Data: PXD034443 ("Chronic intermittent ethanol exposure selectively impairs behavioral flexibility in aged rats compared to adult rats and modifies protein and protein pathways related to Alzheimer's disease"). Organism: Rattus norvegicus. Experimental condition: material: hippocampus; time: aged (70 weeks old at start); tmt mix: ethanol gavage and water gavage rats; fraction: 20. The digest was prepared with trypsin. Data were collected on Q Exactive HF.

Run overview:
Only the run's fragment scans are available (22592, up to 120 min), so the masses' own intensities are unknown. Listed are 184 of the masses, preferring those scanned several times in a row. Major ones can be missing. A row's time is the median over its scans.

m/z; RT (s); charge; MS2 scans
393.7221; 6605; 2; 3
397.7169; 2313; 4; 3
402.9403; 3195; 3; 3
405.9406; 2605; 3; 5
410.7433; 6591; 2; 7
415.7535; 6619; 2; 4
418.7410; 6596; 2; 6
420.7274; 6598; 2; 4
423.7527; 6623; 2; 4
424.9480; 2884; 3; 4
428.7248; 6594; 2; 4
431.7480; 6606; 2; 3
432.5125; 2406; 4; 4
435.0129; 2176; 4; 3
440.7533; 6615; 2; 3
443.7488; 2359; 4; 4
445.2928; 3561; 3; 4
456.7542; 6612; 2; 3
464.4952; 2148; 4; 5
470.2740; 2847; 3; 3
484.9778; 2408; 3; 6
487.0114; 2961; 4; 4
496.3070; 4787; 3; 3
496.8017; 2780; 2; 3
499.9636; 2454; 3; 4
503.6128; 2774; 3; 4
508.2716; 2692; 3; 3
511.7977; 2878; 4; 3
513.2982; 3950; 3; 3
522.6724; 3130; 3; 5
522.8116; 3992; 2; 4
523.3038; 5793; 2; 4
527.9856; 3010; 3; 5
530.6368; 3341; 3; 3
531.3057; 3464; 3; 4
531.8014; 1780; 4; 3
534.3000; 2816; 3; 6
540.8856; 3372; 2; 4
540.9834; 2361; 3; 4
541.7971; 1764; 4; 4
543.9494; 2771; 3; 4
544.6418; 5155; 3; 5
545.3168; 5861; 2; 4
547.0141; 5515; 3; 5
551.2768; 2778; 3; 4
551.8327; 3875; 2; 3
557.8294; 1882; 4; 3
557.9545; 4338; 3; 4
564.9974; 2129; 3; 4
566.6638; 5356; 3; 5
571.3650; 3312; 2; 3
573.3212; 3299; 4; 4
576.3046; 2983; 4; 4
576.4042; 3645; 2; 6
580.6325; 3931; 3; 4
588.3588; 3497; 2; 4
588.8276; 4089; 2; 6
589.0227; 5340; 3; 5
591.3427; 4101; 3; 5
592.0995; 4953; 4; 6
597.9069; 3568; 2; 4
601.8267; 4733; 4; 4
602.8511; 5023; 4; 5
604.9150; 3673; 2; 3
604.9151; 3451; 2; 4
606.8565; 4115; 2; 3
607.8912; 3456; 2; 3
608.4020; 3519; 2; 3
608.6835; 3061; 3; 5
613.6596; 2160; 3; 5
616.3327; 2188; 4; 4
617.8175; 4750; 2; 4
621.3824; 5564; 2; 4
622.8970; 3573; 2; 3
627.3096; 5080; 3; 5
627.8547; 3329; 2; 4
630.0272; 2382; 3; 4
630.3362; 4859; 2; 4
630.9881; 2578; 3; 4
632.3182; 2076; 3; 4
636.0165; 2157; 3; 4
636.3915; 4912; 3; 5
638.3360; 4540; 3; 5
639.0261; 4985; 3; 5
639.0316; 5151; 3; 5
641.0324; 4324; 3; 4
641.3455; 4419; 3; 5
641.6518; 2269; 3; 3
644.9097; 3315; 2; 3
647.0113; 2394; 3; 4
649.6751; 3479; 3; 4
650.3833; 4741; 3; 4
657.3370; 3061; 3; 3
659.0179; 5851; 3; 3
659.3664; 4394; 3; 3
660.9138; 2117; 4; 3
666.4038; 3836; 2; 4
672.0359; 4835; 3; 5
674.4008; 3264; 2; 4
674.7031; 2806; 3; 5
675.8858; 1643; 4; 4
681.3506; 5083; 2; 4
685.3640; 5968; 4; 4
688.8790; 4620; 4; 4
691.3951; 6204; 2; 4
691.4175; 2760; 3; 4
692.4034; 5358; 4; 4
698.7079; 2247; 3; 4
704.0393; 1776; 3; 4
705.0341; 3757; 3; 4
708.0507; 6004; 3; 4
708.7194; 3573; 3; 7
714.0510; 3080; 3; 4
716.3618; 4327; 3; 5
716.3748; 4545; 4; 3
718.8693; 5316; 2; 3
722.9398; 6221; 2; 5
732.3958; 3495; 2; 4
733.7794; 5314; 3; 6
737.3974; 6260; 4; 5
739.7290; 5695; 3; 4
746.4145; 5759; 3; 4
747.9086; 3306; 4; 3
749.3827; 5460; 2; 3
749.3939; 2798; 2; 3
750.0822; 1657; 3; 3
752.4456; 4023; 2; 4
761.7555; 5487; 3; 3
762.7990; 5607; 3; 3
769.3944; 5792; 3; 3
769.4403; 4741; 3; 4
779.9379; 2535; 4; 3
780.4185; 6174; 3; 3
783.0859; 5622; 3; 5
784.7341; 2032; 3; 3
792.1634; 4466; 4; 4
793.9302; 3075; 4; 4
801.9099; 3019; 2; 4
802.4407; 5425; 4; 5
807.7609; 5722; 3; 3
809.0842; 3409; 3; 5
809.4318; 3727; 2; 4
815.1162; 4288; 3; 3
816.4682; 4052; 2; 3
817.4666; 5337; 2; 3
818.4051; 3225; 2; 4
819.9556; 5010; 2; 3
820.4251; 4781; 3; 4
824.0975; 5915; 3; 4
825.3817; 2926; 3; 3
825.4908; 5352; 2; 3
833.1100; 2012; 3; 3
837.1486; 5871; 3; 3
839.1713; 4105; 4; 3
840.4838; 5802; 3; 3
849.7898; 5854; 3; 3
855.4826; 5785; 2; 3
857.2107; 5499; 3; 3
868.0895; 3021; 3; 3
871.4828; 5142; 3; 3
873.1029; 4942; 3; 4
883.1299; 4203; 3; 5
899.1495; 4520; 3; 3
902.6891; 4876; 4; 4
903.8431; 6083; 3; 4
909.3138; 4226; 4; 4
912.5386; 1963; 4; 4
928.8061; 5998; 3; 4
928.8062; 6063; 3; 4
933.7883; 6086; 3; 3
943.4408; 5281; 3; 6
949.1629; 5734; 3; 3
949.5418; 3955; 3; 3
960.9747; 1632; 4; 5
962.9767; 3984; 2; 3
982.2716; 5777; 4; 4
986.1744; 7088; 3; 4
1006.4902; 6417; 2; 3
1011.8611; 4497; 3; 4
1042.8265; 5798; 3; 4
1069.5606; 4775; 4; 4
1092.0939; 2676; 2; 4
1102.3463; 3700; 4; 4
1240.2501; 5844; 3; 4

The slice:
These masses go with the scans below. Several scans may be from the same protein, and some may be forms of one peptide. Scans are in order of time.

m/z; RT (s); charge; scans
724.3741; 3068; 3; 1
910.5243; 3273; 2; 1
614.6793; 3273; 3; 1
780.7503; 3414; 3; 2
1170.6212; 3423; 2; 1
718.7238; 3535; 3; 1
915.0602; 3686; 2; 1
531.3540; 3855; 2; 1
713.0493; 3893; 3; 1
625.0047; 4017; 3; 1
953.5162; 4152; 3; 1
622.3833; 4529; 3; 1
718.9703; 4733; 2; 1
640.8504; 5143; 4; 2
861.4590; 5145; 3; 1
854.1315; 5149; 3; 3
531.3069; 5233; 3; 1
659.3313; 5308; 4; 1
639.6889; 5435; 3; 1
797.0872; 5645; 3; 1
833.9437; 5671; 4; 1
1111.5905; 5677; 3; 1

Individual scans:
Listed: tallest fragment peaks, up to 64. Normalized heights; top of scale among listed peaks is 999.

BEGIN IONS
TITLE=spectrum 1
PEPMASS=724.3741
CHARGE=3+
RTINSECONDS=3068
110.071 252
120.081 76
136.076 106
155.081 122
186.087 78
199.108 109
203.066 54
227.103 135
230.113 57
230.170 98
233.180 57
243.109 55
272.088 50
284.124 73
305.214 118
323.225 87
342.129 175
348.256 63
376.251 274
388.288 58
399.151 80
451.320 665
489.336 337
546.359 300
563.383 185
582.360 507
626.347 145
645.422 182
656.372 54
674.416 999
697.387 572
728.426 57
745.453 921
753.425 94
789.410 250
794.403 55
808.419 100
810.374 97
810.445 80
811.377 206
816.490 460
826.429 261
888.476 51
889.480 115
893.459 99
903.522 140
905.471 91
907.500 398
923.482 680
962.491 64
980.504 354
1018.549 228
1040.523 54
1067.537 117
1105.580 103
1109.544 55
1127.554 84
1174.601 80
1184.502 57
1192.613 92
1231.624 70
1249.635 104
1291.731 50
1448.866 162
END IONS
Best hit: (tmtpro)-IEDSSGFSHPGPPPLSSR (0.90)
Matched peaks: y9 (907.500); imm(H) (110.071); cleaved tag (305.214); b6 (893.459); y7 (753.425); b8 (1127.554); y8 (810.445); imm(F) (120.081); b8-H2O (1109.544); y6 (656.372); b7 (1040.523)

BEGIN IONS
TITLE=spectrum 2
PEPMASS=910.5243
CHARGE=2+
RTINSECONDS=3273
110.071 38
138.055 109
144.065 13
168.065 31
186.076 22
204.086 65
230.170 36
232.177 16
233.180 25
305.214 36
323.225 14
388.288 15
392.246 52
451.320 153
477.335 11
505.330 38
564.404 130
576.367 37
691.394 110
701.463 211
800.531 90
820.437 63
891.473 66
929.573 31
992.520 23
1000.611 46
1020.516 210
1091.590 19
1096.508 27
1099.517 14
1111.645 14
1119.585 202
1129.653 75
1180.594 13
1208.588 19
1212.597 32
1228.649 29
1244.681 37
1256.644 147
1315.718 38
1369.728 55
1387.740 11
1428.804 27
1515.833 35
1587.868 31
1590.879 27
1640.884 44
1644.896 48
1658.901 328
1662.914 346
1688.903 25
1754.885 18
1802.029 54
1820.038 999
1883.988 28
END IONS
Best hit: (tmtpro)-SLADEAEVHLK(tmtpro) (0.99)
Matched peaks: precursor (1820.038); y3 (701.463); b7 (1020.516); b8 (1119.585); y1 (451.320); b9 (1256.644); y2 (564.404); b4 (691.394); y4 (800.531); y7 (1129.653); b6 (891.473); b5 (820.437); b10 (1369.728); b1 (392.246); y6 (1000.611); y9 (1315.718); imm(H) (110.071); b2 (505.330); y8 (1244.681); b3 (576.367); cleaved tag (305.214); y5 (929.573); a9 (1228.649); y10 (1428.804); a7 (992.520); a8 (1091.590); y7-H2O (1111.645); a2 (477.335)

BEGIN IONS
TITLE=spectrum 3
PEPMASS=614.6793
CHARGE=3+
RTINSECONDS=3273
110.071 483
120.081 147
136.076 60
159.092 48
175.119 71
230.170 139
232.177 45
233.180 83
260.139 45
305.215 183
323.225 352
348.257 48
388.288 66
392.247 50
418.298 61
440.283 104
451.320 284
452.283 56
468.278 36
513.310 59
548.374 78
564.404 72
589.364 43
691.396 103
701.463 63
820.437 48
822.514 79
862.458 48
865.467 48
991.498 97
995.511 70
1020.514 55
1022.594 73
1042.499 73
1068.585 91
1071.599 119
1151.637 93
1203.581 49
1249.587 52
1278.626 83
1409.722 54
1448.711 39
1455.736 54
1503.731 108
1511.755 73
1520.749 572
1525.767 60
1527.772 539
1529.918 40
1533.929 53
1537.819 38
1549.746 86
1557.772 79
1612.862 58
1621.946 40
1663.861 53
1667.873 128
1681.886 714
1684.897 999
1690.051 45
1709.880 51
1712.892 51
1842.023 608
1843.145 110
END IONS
Relative to scan 2, the neutral mass is about 21.98 Da heavier. Shared peaks include that scan's b1, b4, b5, y1, y2 and y3. Moved by the same mass: scan 2's b7 to 1042.499, b9 to 1278.626, y6 to 1022.594, y7 to 1151.637.
Best hit: (tmtpro)-SLADEAEVHLK(tmtpro) + a sodium ion in place of a proton (+21.982 Da) (site open) (0.75)
Matched peaks: precursor (1842.023); imm(H) (110.071); y1 (451.320); cleaved tag (305.215); b4 (691.396); y7 (1151.637); b9 (1278.626); a3 (548.374); y6 (1022.594); b7 (1042.499); y2 (564.404); y3 (701.463); b1 (392.247); b5 (820.437)

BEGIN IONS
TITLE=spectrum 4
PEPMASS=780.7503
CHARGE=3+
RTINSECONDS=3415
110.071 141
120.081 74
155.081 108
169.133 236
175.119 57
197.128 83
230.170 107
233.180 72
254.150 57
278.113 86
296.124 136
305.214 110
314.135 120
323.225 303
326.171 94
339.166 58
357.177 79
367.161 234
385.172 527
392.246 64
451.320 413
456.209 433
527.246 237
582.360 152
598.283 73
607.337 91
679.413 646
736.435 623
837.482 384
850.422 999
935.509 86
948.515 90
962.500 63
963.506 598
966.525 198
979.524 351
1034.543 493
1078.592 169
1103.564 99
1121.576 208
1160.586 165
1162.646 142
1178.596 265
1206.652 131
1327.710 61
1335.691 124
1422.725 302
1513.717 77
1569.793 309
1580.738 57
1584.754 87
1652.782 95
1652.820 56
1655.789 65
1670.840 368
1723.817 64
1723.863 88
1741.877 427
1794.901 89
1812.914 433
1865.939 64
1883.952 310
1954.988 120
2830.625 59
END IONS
Best hit: (tmtpro)-SSQGDALASGPVETGPMK(tmtpro) (0.99)
Matched peaks: b6 (850.422); y3 (679.413); y4 (736.435); b7 (963.506); internal-ETGP (385.172); b8 (1034.543); y1 (451.320); y5 (837.482); b10 (1178.596); internal-PV-CO (169.133); b9 (1121.576); y6 (966.525); b10-H2O (1160.586); y2 (582.360); y8 (1162.646); cleaved tag (305.214); internal-GP (155.081); b9-H2O (1103.564); internal-PVE (326.171); b3 (607.337); y6-H2O (948.515); a7 (935.509); internal-PV (197.128); internal-GDAL (357.177); b1 (392.246); internal-GPV (254.150)

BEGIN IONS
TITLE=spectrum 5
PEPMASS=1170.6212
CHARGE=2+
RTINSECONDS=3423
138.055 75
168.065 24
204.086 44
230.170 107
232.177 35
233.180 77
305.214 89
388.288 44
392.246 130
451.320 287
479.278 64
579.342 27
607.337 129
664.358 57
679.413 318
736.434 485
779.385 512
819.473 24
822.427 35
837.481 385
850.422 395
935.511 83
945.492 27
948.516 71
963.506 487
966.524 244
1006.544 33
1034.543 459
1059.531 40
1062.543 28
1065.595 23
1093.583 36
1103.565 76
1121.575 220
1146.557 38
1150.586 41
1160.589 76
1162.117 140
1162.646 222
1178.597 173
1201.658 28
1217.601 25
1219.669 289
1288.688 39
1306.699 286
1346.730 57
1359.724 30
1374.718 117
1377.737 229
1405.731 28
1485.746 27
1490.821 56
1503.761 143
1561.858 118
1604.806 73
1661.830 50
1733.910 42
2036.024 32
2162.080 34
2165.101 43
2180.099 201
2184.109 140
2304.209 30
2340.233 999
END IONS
The same neutral mass as scan 4, at another charge and at about the same time. The peaks in common include that scan's b9, b10, y1, y3, y4, y5, y6 and y8.
Best hit: (tmtpro)-SSQGDALASGPVETGPMK(tmtpro) (0.99)
Matched peaks: precursor (2340.233); b5 (779.385); b7 (963.506); y4 (736.434); b8 (1034.543); b6 (850.422); y5 (837.481); y3 (679.413); y9 (1219.669); y1 (451.320); y10 (1306.699); y6 (966.524); y11 (1377.737); y8 (1162.646); b9 (1121.575); b10 (1178.597); b13 (1503.761); precursor-NH3++ (1162.117); b1 (392.246); b3 (607.337); y13 (1561.858); b12 (1374.718); cleaved tag (305.214); a7 (935.511); b9-H2O (1103.565); b10-H2O (1160.589); b14 (1604.806); y6-H2O (948.516); b2 (479.278); b4 (664.358); a12 (1346.730); y12 (1490.821); b15 (1661.830); y15 (1733.910); y10-H2O (1288.688); a9 (1093.583); a6 (822.427); a8 (1006.544); y11-H2O (1359.724); y9-H2O (1201.658); b13-H2O (1485.746); b7-H2O (945.492); a3 (579.342); y5-H2O (819.473); y7 (1065.595)

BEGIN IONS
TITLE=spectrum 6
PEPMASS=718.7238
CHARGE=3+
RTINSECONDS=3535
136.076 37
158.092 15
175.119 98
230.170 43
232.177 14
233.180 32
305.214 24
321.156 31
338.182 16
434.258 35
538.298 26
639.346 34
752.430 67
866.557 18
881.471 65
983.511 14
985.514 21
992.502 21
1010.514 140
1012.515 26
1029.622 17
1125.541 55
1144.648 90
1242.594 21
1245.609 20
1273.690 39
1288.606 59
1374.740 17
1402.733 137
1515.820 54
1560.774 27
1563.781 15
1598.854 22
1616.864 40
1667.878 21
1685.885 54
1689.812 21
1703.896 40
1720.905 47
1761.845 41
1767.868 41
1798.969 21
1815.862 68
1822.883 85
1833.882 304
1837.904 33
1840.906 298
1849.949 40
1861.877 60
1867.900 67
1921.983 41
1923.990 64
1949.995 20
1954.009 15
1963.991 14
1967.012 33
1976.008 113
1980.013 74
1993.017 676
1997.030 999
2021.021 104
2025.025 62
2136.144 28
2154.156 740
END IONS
Best hit: (tmtpro)-EK(tmtpro)YDEEITSLYR (0.99)
Matched peaks: precursor (2154.156); y8 (1010.514); b6 (1402.733); y1 (175.119); b4 (1144.648); y6 (752.430); y7 (881.471); y10 (1288.606); y9 (1125.541); b9-H2O (1685.885); b7 (1515.820); y11 (1720.905); b8 (1616.864); b9 (1703.896); b5 (1273.690); imm(Y) (136.076); b1 (434.258); y5 (639.346); y2-NH3 (321.156); y4 (538.298); cleaved tag (305.214); b8-H2O (1598.854); y8-H2O (992.502); b10-H2O (1798.969); b2 (866.557); a6 (1374.740); b3 (1029.622); y2 (338.182); y1-NH3 (158.092)

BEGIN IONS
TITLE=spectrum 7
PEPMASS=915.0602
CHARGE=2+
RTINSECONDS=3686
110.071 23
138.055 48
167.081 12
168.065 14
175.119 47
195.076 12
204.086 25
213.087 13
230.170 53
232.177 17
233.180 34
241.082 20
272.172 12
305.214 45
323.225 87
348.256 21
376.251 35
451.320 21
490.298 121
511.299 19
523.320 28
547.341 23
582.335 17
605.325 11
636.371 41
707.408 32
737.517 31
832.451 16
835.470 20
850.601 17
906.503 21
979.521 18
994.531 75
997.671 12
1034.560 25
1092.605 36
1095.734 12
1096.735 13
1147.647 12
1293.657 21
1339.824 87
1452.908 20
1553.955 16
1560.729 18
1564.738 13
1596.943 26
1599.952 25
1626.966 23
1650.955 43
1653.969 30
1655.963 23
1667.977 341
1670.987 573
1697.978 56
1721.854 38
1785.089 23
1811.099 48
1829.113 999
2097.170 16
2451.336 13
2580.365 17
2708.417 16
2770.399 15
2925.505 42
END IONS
Best hit: (tmtpro)-K(tmtpro)LFVQDLTTR (0.90)
Matched peaks: precursor (1829.113); y4 (490.298); b6 (1339.824); y1 (175.119); cleaved tag (305.214); y9 (1092.605); b1 (737.517); b7 (1452.908); y8 (979.521); b2 (850.601); y7 (832.451); b8 (1553.955); b4 (1096.735); b3 (997.671); y5 (605.325)

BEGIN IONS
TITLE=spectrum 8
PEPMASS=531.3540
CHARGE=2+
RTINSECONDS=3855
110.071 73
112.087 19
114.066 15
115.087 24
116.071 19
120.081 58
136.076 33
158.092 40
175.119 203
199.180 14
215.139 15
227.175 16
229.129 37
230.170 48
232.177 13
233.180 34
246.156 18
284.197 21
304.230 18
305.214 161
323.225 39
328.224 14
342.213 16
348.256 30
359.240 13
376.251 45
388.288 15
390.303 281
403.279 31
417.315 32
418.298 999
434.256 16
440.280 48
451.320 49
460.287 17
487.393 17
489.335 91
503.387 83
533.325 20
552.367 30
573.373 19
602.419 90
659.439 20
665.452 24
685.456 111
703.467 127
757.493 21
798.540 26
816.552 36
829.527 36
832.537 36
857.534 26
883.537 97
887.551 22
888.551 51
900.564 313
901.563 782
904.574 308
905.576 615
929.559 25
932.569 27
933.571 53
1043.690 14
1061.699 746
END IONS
Best hit: (tmtpro)-ALLTLAR (0.90)
Matched peaks: precursor (1061.699); y1 (175.119); cleaved tag (305.214); b4 (703.467); b4-H2O (685.456); b2 (489.335); b3 (602.419); b1 (376.251); y1-NH3 (158.092); y2-NH3 (229.129); b5 (816.552); a1 (348.256); b5-H2O (798.540); imm(R-NH3) (112.087); y5 (573.373); y2 (246.156); y4 (460.287); y3-NH3 (342.213); y3 (359.240)

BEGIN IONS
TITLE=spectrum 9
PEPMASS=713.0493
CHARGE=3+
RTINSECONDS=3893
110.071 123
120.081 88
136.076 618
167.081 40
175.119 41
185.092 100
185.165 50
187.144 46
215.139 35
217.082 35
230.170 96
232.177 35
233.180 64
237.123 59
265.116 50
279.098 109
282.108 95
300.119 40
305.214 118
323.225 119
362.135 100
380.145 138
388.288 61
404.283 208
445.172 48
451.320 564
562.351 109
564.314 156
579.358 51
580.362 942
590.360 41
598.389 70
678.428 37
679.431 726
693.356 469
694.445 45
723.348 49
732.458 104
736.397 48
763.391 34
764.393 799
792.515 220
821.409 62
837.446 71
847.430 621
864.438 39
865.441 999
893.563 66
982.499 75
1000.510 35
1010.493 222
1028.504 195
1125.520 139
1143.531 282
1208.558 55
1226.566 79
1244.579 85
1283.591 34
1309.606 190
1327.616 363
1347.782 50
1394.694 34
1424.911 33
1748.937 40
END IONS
Best hit: (tmtpro)-VC(cam)EATYDTTLVEK(tmtpro) (0.99)
Matched peaks: b5 (865.441); y2 (580.362); b4 (764.393); y3 (679.431); b5-H2O (847.430); imm(Y) (136.076); y1 (451.320); b3 (693.356); b9-H2O (1327.616); b7 (1143.531); b6-H2O (1010.493); y4 (792.515); b1 (404.283); b6 (1028.504); b2 (564.314); b7-H2O (1125.520); internal-TYD (380.145); cleaved tag (305.214); y2-H2O (562.351); internal-YD (279.098); internal-TYD-H2O (362.135); b8 (1244.579); b8-H2O (1226.566); a5 (837.446); y5 (893.563); internal-TY-CO (237.123); internal-TY (265.116); a4 (736.397); internal-TL-CO (187.144); internal-TL (215.139); internal-DT (217.082); a6 (1000.510)

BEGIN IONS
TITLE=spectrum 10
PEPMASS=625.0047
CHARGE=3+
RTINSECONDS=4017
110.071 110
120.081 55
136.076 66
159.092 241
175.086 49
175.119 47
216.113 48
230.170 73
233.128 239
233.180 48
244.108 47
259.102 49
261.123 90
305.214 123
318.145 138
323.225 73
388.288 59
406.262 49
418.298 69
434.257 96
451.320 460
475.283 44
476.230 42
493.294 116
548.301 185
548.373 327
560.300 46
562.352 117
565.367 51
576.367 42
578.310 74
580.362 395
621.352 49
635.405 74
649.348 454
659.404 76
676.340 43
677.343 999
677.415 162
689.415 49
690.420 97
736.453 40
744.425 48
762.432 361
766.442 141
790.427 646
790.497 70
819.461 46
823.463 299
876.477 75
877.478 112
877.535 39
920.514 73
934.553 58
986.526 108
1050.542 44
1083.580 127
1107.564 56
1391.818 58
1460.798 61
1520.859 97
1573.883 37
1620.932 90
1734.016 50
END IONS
Best hit: (tmtpro)-ENELPYGWEK(tmtpro) (0.99)
Matched peaks: b3 (677.343); b4 (790.427); y1 (451.320); a3 (649.348); y2 (580.362); y4 (823.463); imm(W) (159.092); internal-PY-CO (233.128); b2 (548.301); y3 (766.442); internal-PYG (318.145); y6 (1083.580); cleaved tag (305.214); y2-H2O (562.352); y5 (986.526); b1 (434.257); internal-PY (261.123); imm(Y) (136.076); b7 (1107.564); a1 (406.262); internal-GW-CO (216.113); internal-GW (244.108); b6 (1050.542)
Looks chimeric with: (tmtpro)-GESAILVENTK(tmtpro)EEVIVR/4 at m/z 624.36, with y1 (175.119); b3 (578.310); y6 (744.425); b5 (762.432); y9 (1391.818); y10 (1520.859)

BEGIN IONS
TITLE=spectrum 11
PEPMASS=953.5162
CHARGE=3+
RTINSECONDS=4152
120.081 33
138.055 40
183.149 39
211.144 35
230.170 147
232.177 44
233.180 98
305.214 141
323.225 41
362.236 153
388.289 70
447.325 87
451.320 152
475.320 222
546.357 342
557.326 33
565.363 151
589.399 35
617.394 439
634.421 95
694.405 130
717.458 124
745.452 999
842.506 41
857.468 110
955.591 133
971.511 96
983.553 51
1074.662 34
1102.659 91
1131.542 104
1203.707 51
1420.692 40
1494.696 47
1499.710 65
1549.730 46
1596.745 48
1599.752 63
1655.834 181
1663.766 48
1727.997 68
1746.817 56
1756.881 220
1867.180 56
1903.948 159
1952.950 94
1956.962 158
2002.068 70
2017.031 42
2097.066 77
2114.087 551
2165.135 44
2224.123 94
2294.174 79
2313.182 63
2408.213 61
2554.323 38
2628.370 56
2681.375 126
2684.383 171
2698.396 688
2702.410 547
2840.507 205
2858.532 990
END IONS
Best hit: no confident match

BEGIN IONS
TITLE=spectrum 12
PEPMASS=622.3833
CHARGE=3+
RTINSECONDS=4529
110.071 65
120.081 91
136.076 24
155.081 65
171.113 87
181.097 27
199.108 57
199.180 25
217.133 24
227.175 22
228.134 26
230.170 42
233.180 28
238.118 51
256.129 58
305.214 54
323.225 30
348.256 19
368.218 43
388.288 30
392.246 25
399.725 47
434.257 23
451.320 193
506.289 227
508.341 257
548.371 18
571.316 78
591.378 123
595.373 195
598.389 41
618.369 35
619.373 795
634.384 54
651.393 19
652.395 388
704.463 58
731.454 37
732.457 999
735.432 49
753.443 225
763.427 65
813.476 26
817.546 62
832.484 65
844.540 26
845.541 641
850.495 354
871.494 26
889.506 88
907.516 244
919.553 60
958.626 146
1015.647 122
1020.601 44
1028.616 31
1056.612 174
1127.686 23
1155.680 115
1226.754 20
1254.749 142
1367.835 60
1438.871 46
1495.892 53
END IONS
Best hit: (tmtpro)-SNILLLGPTGSGK(tmtpro) (0.99)
Matched peaks: b4 (732.457); b3 (619.373); b5 (845.541); y4 (652.395); y6 (850.495); y2 (508.341); y7 (907.516); b2 (506.289); y5 (753.443); y3 (595.373); y1 (451.320); b6 (958.626); a3 (591.378); b7 (1015.647); y7-H2O (889.506); internal-LG (171.113); internal-GP (155.081); y6-H2O (832.484); a5 (817.546); internal-GPT (256.129); a4 (704.463); internal-PT (199.108); cleaved tag (305.214); y4-H2O (634.384); internal-GPT-H2O (238.118); y5-H2O (735.432); y8 (1020.601); y5-H2O++ (368.218); internal-PT-H2O (181.097); internal-NI (228.134); b1 (392.246); internal-IL-CO (199.180); internal-IL (227.175)

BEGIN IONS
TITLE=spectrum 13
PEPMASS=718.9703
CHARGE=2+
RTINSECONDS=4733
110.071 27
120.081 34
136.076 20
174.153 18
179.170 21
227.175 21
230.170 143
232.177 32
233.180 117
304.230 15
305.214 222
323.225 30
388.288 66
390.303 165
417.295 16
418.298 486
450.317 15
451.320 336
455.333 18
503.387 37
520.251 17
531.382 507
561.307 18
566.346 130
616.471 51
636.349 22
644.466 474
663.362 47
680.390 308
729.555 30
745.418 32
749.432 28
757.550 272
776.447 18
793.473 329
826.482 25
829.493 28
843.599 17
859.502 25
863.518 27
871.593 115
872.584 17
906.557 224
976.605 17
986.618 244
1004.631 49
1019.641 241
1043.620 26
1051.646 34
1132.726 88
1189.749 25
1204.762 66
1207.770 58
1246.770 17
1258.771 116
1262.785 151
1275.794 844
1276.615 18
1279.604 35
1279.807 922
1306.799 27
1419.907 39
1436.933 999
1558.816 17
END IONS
Best hit: (tmtpro)-LLLLNDK(tmtpro) (0.99)
Matched peaks: precursor (1436.933); b2 (531.382); b1 (418.298); b3 (644.466); y1 (451.320); y4 (793.473); y3 (680.390); b4 (757.550); b6 (986.618); y6 (1019.641); y5 (906.557); cleaved tag (305.214); a1 (390.303); y2 (566.346); b5 (871.593); a3 (616.471); y3-NH3 (663.362); a2 (503.387); a4 (729.555); internal-LL (227.175); y4-NH3 (776.447); a5 (843.599)

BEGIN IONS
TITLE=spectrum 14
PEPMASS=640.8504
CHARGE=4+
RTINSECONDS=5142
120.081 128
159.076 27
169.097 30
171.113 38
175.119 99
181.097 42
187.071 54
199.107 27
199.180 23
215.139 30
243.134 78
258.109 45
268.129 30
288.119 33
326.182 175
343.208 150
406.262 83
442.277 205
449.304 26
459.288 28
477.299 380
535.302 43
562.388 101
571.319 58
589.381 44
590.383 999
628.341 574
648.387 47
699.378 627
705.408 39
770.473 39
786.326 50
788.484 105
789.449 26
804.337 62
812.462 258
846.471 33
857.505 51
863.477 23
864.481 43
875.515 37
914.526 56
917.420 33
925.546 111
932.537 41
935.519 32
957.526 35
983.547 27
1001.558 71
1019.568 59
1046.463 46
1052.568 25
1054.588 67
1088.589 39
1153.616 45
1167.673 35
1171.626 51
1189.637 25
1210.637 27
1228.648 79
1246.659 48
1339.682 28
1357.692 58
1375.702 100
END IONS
Best hit: (tmtpro)-TALPTSGSSTGELELLAGEVPAR (0.99)
Matched peaks: b3 (590.383); y7 (699.378); y6 (628.341); b2 (477.299); y8 (812.462); y4 (442.277); y3-NH3 (326.182); y3 (343.208); y9 (925.546); b5 (788.484); a3 (562.388); b12-H2O (1375.702); y1 (175.119); b1 (406.262); internal-EL (243.134); b8-H2O (1001.558); y10 (1054.588); b8 (1019.568); y5 (571.319); b7-H2O (914.526); internal-GE (187.071); b6-H2O (857.505); b11-H2O (1246.659); internal-AGE (258.109); internal-PT-H2O (181.097); b7 (932.537); b9-H2O (1088.589); b5-H2O (770.473); internal-PT-CO (171.113); b6 (875.515); y11 (1167.673); internal-TGE (288.119); internal-EL-CO (215.139); internal-PA (169.097); b2-H2O (459.288); internal-TG (159.076); internal-PT (199.107); a2 (449.304); b10-H2O (1189.637)

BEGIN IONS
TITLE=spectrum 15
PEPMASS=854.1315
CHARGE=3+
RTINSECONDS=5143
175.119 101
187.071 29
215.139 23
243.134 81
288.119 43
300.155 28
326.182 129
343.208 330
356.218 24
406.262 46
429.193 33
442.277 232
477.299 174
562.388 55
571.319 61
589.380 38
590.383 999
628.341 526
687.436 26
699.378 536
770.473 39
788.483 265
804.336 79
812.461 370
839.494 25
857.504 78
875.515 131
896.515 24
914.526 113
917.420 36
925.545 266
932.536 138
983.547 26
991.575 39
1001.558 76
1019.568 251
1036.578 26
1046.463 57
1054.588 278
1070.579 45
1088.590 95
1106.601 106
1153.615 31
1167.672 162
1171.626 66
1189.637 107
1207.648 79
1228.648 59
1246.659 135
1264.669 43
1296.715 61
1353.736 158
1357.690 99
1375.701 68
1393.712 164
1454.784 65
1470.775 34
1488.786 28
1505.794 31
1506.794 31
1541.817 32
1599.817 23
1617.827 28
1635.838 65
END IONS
Same neutral mass as scan 14, at another charge and at about the same time. Recurring here: scan 14's y4, y5, y6, y7, y8, y9, y10 and y11.
Best hit: (tmtpro)-TALPTSGSSTGELELLAGEVPAR (0.99)
Matched peaks: b3 (590.383); y7 (699.378); y6 (628.341); y8 (812.461); y3 (343.208); y10 (1054.588); y9 (925.545); b5 (788.483); b8 (1019.568); y4 (442.277); b2 (477.299); b12 (1393.712); y11 (1167.672); y13 (1353.736); b7 (932.536); b11-H2O (1246.659); b6 (875.515); y3-NH3 (326.182); b7-H2O (914.526); b10-H2O (1189.637); b9 (1106.601); y1 (175.119); b9-H2O (1088.590); internal-EL (243.134); b10 (1207.648); b6-H2O (857.504); b8-H2O (1001.558); b12-H2O (1375.701); y14 (1454.784); b14 (1635.838); y12 (1296.715); y5 (571.319); a3 (562.388); b1 (406.262); b11 (1264.669); internal-TGE (288.119); b5-H2O (770.473); a8 (991.575); y15 (1541.817); b13 (1506.794); internal-GE (187.071); b14-H2O (1617.827); internal-GEL (300.155); b13-H2O (1488.786); y10-H2O (1036.578); b4 (687.436); internal-LEL (356.218); internal-EL-CO (215.139)

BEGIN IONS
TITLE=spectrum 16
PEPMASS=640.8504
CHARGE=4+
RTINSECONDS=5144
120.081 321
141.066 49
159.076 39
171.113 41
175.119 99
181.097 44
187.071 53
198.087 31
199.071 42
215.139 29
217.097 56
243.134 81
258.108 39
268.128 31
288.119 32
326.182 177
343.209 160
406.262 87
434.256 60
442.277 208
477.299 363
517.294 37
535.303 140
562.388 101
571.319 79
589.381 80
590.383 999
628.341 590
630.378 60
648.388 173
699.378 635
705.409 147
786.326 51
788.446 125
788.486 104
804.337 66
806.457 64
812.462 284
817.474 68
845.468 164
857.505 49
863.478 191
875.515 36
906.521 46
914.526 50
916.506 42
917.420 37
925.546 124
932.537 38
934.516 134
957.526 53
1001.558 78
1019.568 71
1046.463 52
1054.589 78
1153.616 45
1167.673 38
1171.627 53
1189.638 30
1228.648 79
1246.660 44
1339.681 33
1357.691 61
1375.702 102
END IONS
Same precursor as scan 14 and at about the same time. The peaks in common include that scan's y4, y5, y6, y7, y8, y9, y10 and y11.
Best hit: (tmtpro)-TALPTSGSSTGELELLAGEVPAR (0.99)
Matched peaks: b3 (590.383); y7 (699.378); y6 (628.341); b2 (477.299); y8 (812.462); y4 (442.277); y3-NH3 (326.182); y3 (343.209); y9 (925.546); b5 (788.486); b12-H2O (1375.702); a3 (562.388); y1 (175.119); b1 (406.262); internal-EL (243.134); y5 (571.319); y10 (1054.589); b8-H2O (1001.558); b8 (1019.568); internal-GE (187.071); b7-H2O (914.526); internal-TG-H2O (141.066); b6-H2O (857.505); b11-H2O (1246.660); internal-TG (159.076); internal-AGE (258.108); y11 (1167.673); b7 (932.537); b6 (875.515); internal-TGE (288.119); b10-H2O (1189.638); internal-EL-CO (215.139)

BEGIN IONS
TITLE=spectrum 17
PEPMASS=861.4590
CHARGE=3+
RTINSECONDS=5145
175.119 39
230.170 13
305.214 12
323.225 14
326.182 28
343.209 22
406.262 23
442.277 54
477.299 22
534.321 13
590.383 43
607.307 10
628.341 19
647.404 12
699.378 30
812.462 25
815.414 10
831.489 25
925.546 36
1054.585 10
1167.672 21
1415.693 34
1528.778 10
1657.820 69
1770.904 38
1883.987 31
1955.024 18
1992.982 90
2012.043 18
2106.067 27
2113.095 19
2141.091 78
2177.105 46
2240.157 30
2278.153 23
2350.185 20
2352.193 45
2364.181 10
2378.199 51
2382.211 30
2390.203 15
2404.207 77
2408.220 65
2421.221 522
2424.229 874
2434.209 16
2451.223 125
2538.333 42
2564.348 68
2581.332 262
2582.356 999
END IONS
Compared with scan 15, this peptide measures about 21.98 Da heavier. Shared peaks include that scan's y3, y4, y6, y7, y8, y9, y10 and y11. Shifted by that mass: that scan's b12 to 1415.693, b13 to 1528.778, b14 to 1657.820.
Best hit: (tmtpro)-TALPTSGSSTGELELLAGEVPAR + a sodium ion in place of a proton (+21.982 Da) (site open) (0.90)
Matched peaks: precursor (2582.356); y20 (1992.982); b19 (2141.091); b14 (1657.820); y4 (442.277); y22 (2177.105); b3 (590.383); y1 (175.119); b15 (1770.904); y9 (925.546); b12 (1415.693); b16 (1883.987); y7 (699.378); b20 (2240.157); y3-NH3 (326.182); y21 (2106.067); y8 (812.462); b1 (406.262); b2 (477.299); y3 (343.209); y11 (1167.672); y6 (628.341); a19 (2113.095); b18 (2012.043); b17 (1955.024); cleaved tag (305.214); y10 (1054.585); b13 (1528.778)

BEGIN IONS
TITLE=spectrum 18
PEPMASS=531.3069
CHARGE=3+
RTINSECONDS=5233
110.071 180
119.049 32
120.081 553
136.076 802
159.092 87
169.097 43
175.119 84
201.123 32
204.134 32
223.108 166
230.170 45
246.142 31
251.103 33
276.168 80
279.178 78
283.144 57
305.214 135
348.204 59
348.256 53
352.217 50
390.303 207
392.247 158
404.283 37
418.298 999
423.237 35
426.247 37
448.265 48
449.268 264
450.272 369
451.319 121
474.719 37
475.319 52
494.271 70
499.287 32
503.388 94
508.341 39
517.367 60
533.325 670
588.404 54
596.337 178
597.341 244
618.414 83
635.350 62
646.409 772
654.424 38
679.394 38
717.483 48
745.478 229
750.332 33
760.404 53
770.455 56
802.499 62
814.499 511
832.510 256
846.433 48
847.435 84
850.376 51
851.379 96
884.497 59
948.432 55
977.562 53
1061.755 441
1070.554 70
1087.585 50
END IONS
Best hit: none found

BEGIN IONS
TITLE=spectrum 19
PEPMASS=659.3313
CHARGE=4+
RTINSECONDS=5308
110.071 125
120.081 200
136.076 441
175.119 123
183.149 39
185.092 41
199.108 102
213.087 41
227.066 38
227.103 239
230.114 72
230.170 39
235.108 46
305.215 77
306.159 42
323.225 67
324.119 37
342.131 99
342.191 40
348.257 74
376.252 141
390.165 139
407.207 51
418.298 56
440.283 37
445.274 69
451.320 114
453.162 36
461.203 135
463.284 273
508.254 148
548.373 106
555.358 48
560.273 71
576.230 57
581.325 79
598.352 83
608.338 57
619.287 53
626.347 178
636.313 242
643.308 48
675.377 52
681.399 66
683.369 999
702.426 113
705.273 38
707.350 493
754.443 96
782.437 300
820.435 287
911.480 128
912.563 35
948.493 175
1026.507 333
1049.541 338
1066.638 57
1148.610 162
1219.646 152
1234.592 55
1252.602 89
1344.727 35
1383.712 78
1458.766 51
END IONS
Best hit: (tmtpro)-ASYGVEDPEYAVTQLAQTTMR (0.99)
Matched peaks: b4 (683.369); y6 (707.350); imm(Y) (136.076); y9 (1049.541); b7 (1026.507); b5 (782.437); y7 (820.435); b2 (463.284); y5 (636.313); internal-PE (227.103); b3 (626.347); y8 (948.493); y10 (1148.610); y11 (1219.646); y4 (508.254); b1 (376.252); internal-PEY (390.165); internal-PEYA (461.203); b6 (911.480); y1 (175.119); internal-PE-CO (199.108); internal-EDP (342.131); a5 (754.443); b9 (1252.602); a3 (598.352); cleaved tag (305.215); a1 (348.257); internal-TQ (230.114); internal-PEYAV (560.273); b2-H2O (445.274); b3-H2O (608.338); b9-H2O (1234.592); y5-NH3 (619.287); y3 (407.207); internal-YA (235.108); y2 (306.159); internal-DP-CO (185.092); internal-DP (213.087); internal-EDP-H2O (324.119)

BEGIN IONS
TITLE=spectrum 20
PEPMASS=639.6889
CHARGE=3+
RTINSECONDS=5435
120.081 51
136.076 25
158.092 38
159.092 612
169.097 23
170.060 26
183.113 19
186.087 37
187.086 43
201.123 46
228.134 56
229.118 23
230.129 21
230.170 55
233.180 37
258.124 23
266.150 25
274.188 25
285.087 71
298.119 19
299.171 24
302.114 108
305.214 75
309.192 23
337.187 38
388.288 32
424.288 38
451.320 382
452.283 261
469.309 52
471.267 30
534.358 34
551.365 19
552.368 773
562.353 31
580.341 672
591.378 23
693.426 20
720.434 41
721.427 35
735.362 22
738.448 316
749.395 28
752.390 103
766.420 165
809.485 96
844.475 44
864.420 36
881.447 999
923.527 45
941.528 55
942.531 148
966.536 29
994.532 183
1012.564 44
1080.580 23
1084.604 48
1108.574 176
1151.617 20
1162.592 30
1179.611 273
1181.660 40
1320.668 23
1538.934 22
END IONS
Best hit: (tmtpro)-FQWDLNAWTK(tmtpro) (0.99)
Matched peaks: b4 (881.447); y2 (552.368); b2 (580.341); imm(W) (159.092); y1 (451.320); y3 (738.448); b7 (1179.611); b1 (452.283); b5 (994.532); b6 (1108.574); b3 (766.420); internal-WD (302.114); y4 (809.485); cleaved tag (305.214); internal-LN (228.134); imm(F) (120.081); internal-DL-CO (201.123); y5 (923.527); y3-H2O (720.434); a1 (424.288); internal-NA-CO (158.092); internal-NA (186.087); b4-NH3 (864.420); y3-NH3 (721.427); y2-H2O (534.358); b7-NH3 (1162.592); a5 (966.536); b3-NH3 (749.395); internal-LNA (299.171); internal-DL (229.118); a6 (1080.580); internal-AW (258.124); internal-AW-CO (230.129); a7 (1151.617)

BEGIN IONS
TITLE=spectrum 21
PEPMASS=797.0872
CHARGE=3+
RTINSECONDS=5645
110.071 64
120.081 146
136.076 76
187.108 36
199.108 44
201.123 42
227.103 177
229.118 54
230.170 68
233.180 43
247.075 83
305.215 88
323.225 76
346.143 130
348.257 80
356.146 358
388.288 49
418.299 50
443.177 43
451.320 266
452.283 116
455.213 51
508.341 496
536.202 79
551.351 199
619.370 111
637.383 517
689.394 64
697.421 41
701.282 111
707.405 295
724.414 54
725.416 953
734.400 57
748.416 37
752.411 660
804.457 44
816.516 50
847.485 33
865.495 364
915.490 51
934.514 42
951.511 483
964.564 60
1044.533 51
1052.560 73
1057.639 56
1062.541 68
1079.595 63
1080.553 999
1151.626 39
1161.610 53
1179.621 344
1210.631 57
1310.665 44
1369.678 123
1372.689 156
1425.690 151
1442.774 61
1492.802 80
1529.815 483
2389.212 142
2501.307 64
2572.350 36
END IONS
Best hit: (tmtpro)-FVSSPEEVMDVIDEGK(tmtpro) (0.99)
Matched peaks: b7 (1080.553); b4 (725.416); y4 (752.411); y3 (637.383); y2 (508.341); b6 (951.511); y5 (865.495); internal-PEE (356.146); b8 (1179.621); b4-H2O (707.405); y1 (451.320); b2 (551.351); internal-PE (227.103); b10 (1425.690); imm(F) (120.081); internal-VMD (346.143); b1 (452.283); internal-PEEVMD (701.282); y3-H2O (619.370); cleaved tag (305.215); internal-MD (247.075); a7 (1052.560); b7-H2O (1062.541); y7 (1079.595); y6 (964.564); y4-H2O (734.400); y8 (1210.631); internal-EV (229.118); b8-H2O (1161.610); internal-PEEV (455.213); b9 (1310.665); b5-H2O (804.457); internal-PE-CO (199.108); internal-SPEE (443.177); internal-EV-CO (201.123); a4 (697.421); a8 (1151.626); internal-VS (187.108); y5-H2O (847.485)

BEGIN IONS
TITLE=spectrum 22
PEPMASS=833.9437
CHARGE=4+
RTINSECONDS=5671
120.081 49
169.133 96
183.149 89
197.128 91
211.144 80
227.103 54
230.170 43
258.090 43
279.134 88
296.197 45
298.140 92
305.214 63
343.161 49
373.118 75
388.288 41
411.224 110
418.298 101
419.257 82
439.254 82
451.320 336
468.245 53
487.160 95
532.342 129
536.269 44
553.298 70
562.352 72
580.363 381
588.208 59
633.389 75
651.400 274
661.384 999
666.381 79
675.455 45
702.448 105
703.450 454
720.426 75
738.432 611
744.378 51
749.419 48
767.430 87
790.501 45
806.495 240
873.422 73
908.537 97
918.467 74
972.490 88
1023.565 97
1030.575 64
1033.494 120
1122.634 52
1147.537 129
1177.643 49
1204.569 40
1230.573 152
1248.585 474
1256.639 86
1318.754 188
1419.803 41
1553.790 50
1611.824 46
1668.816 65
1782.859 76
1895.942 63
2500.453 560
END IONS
Best hit: (tmtpro)-NLEPC(cam)DNTPIIDNITPVVDGISAEK(tmtpro) (0.99)
Matched peaks: b3 (661.384); y4 (738.432); b8 (1248.585); y2 (580.363); y1 (451.320); y3 (651.400); y10 (1318.754); b8-H2O (1230.573); b2 (532.342); b7 (1147.537); b6 (1033.494); internal-PVVD (411.224); y6 (908.537); y7 (1023.565); internal-PV-CO (169.133); internal-PC(cam)DN (487.160); internal-PV (197.128); internal-PI-CO (183.149); b1 (419.257); internal-PIID (439.254); internal-PI (211.144); internal-PIIDNI (666.381); b13-H2O (1782.859); a3 (633.389); y4-H2O (720.426); internal-PC(cam)D (373.118); b5 (918.467); y2-H2O (562.352); internal-PIIDN (553.298); b12-H2O (1668.816); b14-H2O (1895.942); cleaved tag (305.214); internal-PC(cam)DNT (588.208); internal-EP (227.103); internal-PVVDG (468.245); y8 (1122.634); b11-H2O (1553.790); internal-IDN (343.161); internal-PVV (296.197); internal-PC(cam) (258.090); y11 (1419.803)

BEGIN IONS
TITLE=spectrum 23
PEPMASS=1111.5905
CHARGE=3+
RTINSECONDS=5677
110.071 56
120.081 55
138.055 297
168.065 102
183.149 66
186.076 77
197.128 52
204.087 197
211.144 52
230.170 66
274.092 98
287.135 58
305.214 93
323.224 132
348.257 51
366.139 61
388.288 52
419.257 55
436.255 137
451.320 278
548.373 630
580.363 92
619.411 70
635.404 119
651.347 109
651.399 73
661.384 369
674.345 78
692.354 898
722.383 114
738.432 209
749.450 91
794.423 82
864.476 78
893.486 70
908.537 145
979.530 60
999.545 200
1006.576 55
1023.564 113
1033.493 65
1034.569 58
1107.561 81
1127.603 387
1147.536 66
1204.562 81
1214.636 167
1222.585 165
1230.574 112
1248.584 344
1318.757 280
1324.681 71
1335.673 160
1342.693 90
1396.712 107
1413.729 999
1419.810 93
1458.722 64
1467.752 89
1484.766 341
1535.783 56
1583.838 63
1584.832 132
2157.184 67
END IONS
Same neutral mass as scan 22, at another charge and at about the same time. Shared peaks include scan 22's y1, y2, y3, y4, y6, y7, y10 and y11.
Best hit: (tmtpro)-NLEPC(cam)DNTPIIDNITPVVDGISAEK(tmtpro) (0.99)
Matched peaks: b3 (661.384); b8 (1248.584); y10 (1318.757); y1 (451.320); y4 (738.432); y6 (908.537); y7 (1023.564); b8-H2O (1230.574); y11 (1419.810); cleaved tag (305.214); y2 (580.363); y3 (651.399); b7 (1147.536); b6 (1033.493); b10 (1458.722); y17-NH3++ (1034.569); b1 (419.257)

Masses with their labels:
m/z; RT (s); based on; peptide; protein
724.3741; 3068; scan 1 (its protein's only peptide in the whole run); (tmtpro)-IEDSSGFSHPGPPPLSSR; Tcf25 (rests on one peptide)
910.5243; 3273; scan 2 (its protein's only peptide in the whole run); (tmtpro)-SLADEAEVHLK(tmtpro); Gas7 (rests on one peptide)
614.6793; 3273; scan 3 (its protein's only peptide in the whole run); (tmtpro)-SLADEAEVHLK(tmtpro) plus a sodium ion in place of a proton (+21.982 Da), site not determined (uncertain); Gas7, if the peptide is right (rests on one peptide)
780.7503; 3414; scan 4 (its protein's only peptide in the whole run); (tmtpro)-SSQGDALASGPVETGPMK(tmtpro); Mtor (rests on one peptide)
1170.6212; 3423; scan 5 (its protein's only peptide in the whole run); (tmtpro)-SSQGDALASGPVETGPMK(tmtpro); Mtor (rests on one peptide)
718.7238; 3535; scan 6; (tmtpro)-EK(tmtpro)YDEEITSLYR; Kif5c
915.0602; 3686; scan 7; (tmtpro)-K(tmtpro)LFVQDLTTR; Kif5c
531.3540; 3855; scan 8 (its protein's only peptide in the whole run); (tmtpro)-ALLTLAR; F-box protein 27 (A0ABK0LC94) (rests on one peptide)
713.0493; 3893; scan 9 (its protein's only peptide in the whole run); (tmtpro)-VC(cam)EATYDTTLVEK(tmtpro); Ptp4a1 (rests on one peptide)
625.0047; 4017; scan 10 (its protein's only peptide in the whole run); (tmtpro)-ENELPYGWEK(tmtpro); Magi2 (rests on one peptide)
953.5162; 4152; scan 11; unlabelled; -
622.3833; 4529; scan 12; (tmtpro)-SNILLLGPTGSGK(tmtpro); Clpx
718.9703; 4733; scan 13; (tmtpro)-LLLLNDK(tmtpro); Kif5c
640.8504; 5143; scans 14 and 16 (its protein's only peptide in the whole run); (tmtpro)-TALPTSGSSTGELELLAGEVPAR; Epn1 (rests on one peptide)
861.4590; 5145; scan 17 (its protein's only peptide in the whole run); (tmtpro)-TALPTSGSSTGELELLAGEVPAR and a sodium ion in place of a proton (+21.982 Da), position not fixed by the fragments; Epn1 (rests on one peptide)
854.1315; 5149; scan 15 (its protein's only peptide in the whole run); (tmtpro)-TALPTSGSSTGELELLAGEVPAR; Epn1 (rests on one peptide)
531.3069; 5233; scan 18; unlabelled; -
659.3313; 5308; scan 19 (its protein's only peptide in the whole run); (tmtpro)-ASYGVEDPEYAVTQLAQTTMR; Stoml2 (rests on one peptide)
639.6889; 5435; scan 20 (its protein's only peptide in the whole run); (tmtpro)-FQWDLNAWTK(tmtpro); Trim28 (rests on one peptide)
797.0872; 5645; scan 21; (tmtpro)-FVSSPEEVMDVIDEGK(tmtpro); Kif5c
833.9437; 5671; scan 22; (tmtpro)-NLEPC(cam)DNTPIIDNITPVVDGISAEK(tmtpro); Kif5c
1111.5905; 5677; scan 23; (tmtpro)-NLEPC(cam)DNTPIIDNITPVVDGISAEK(tmtpro); Kif5c

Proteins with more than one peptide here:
- Scans 6, 7, 13, 21, 22 and 23: 5 peptides of Kinesin heavy chain isoform 5C (Kif5c, P56536). These scans cover residues 173-188, 389-425, 769-775 and 802-811 of its 955 residues.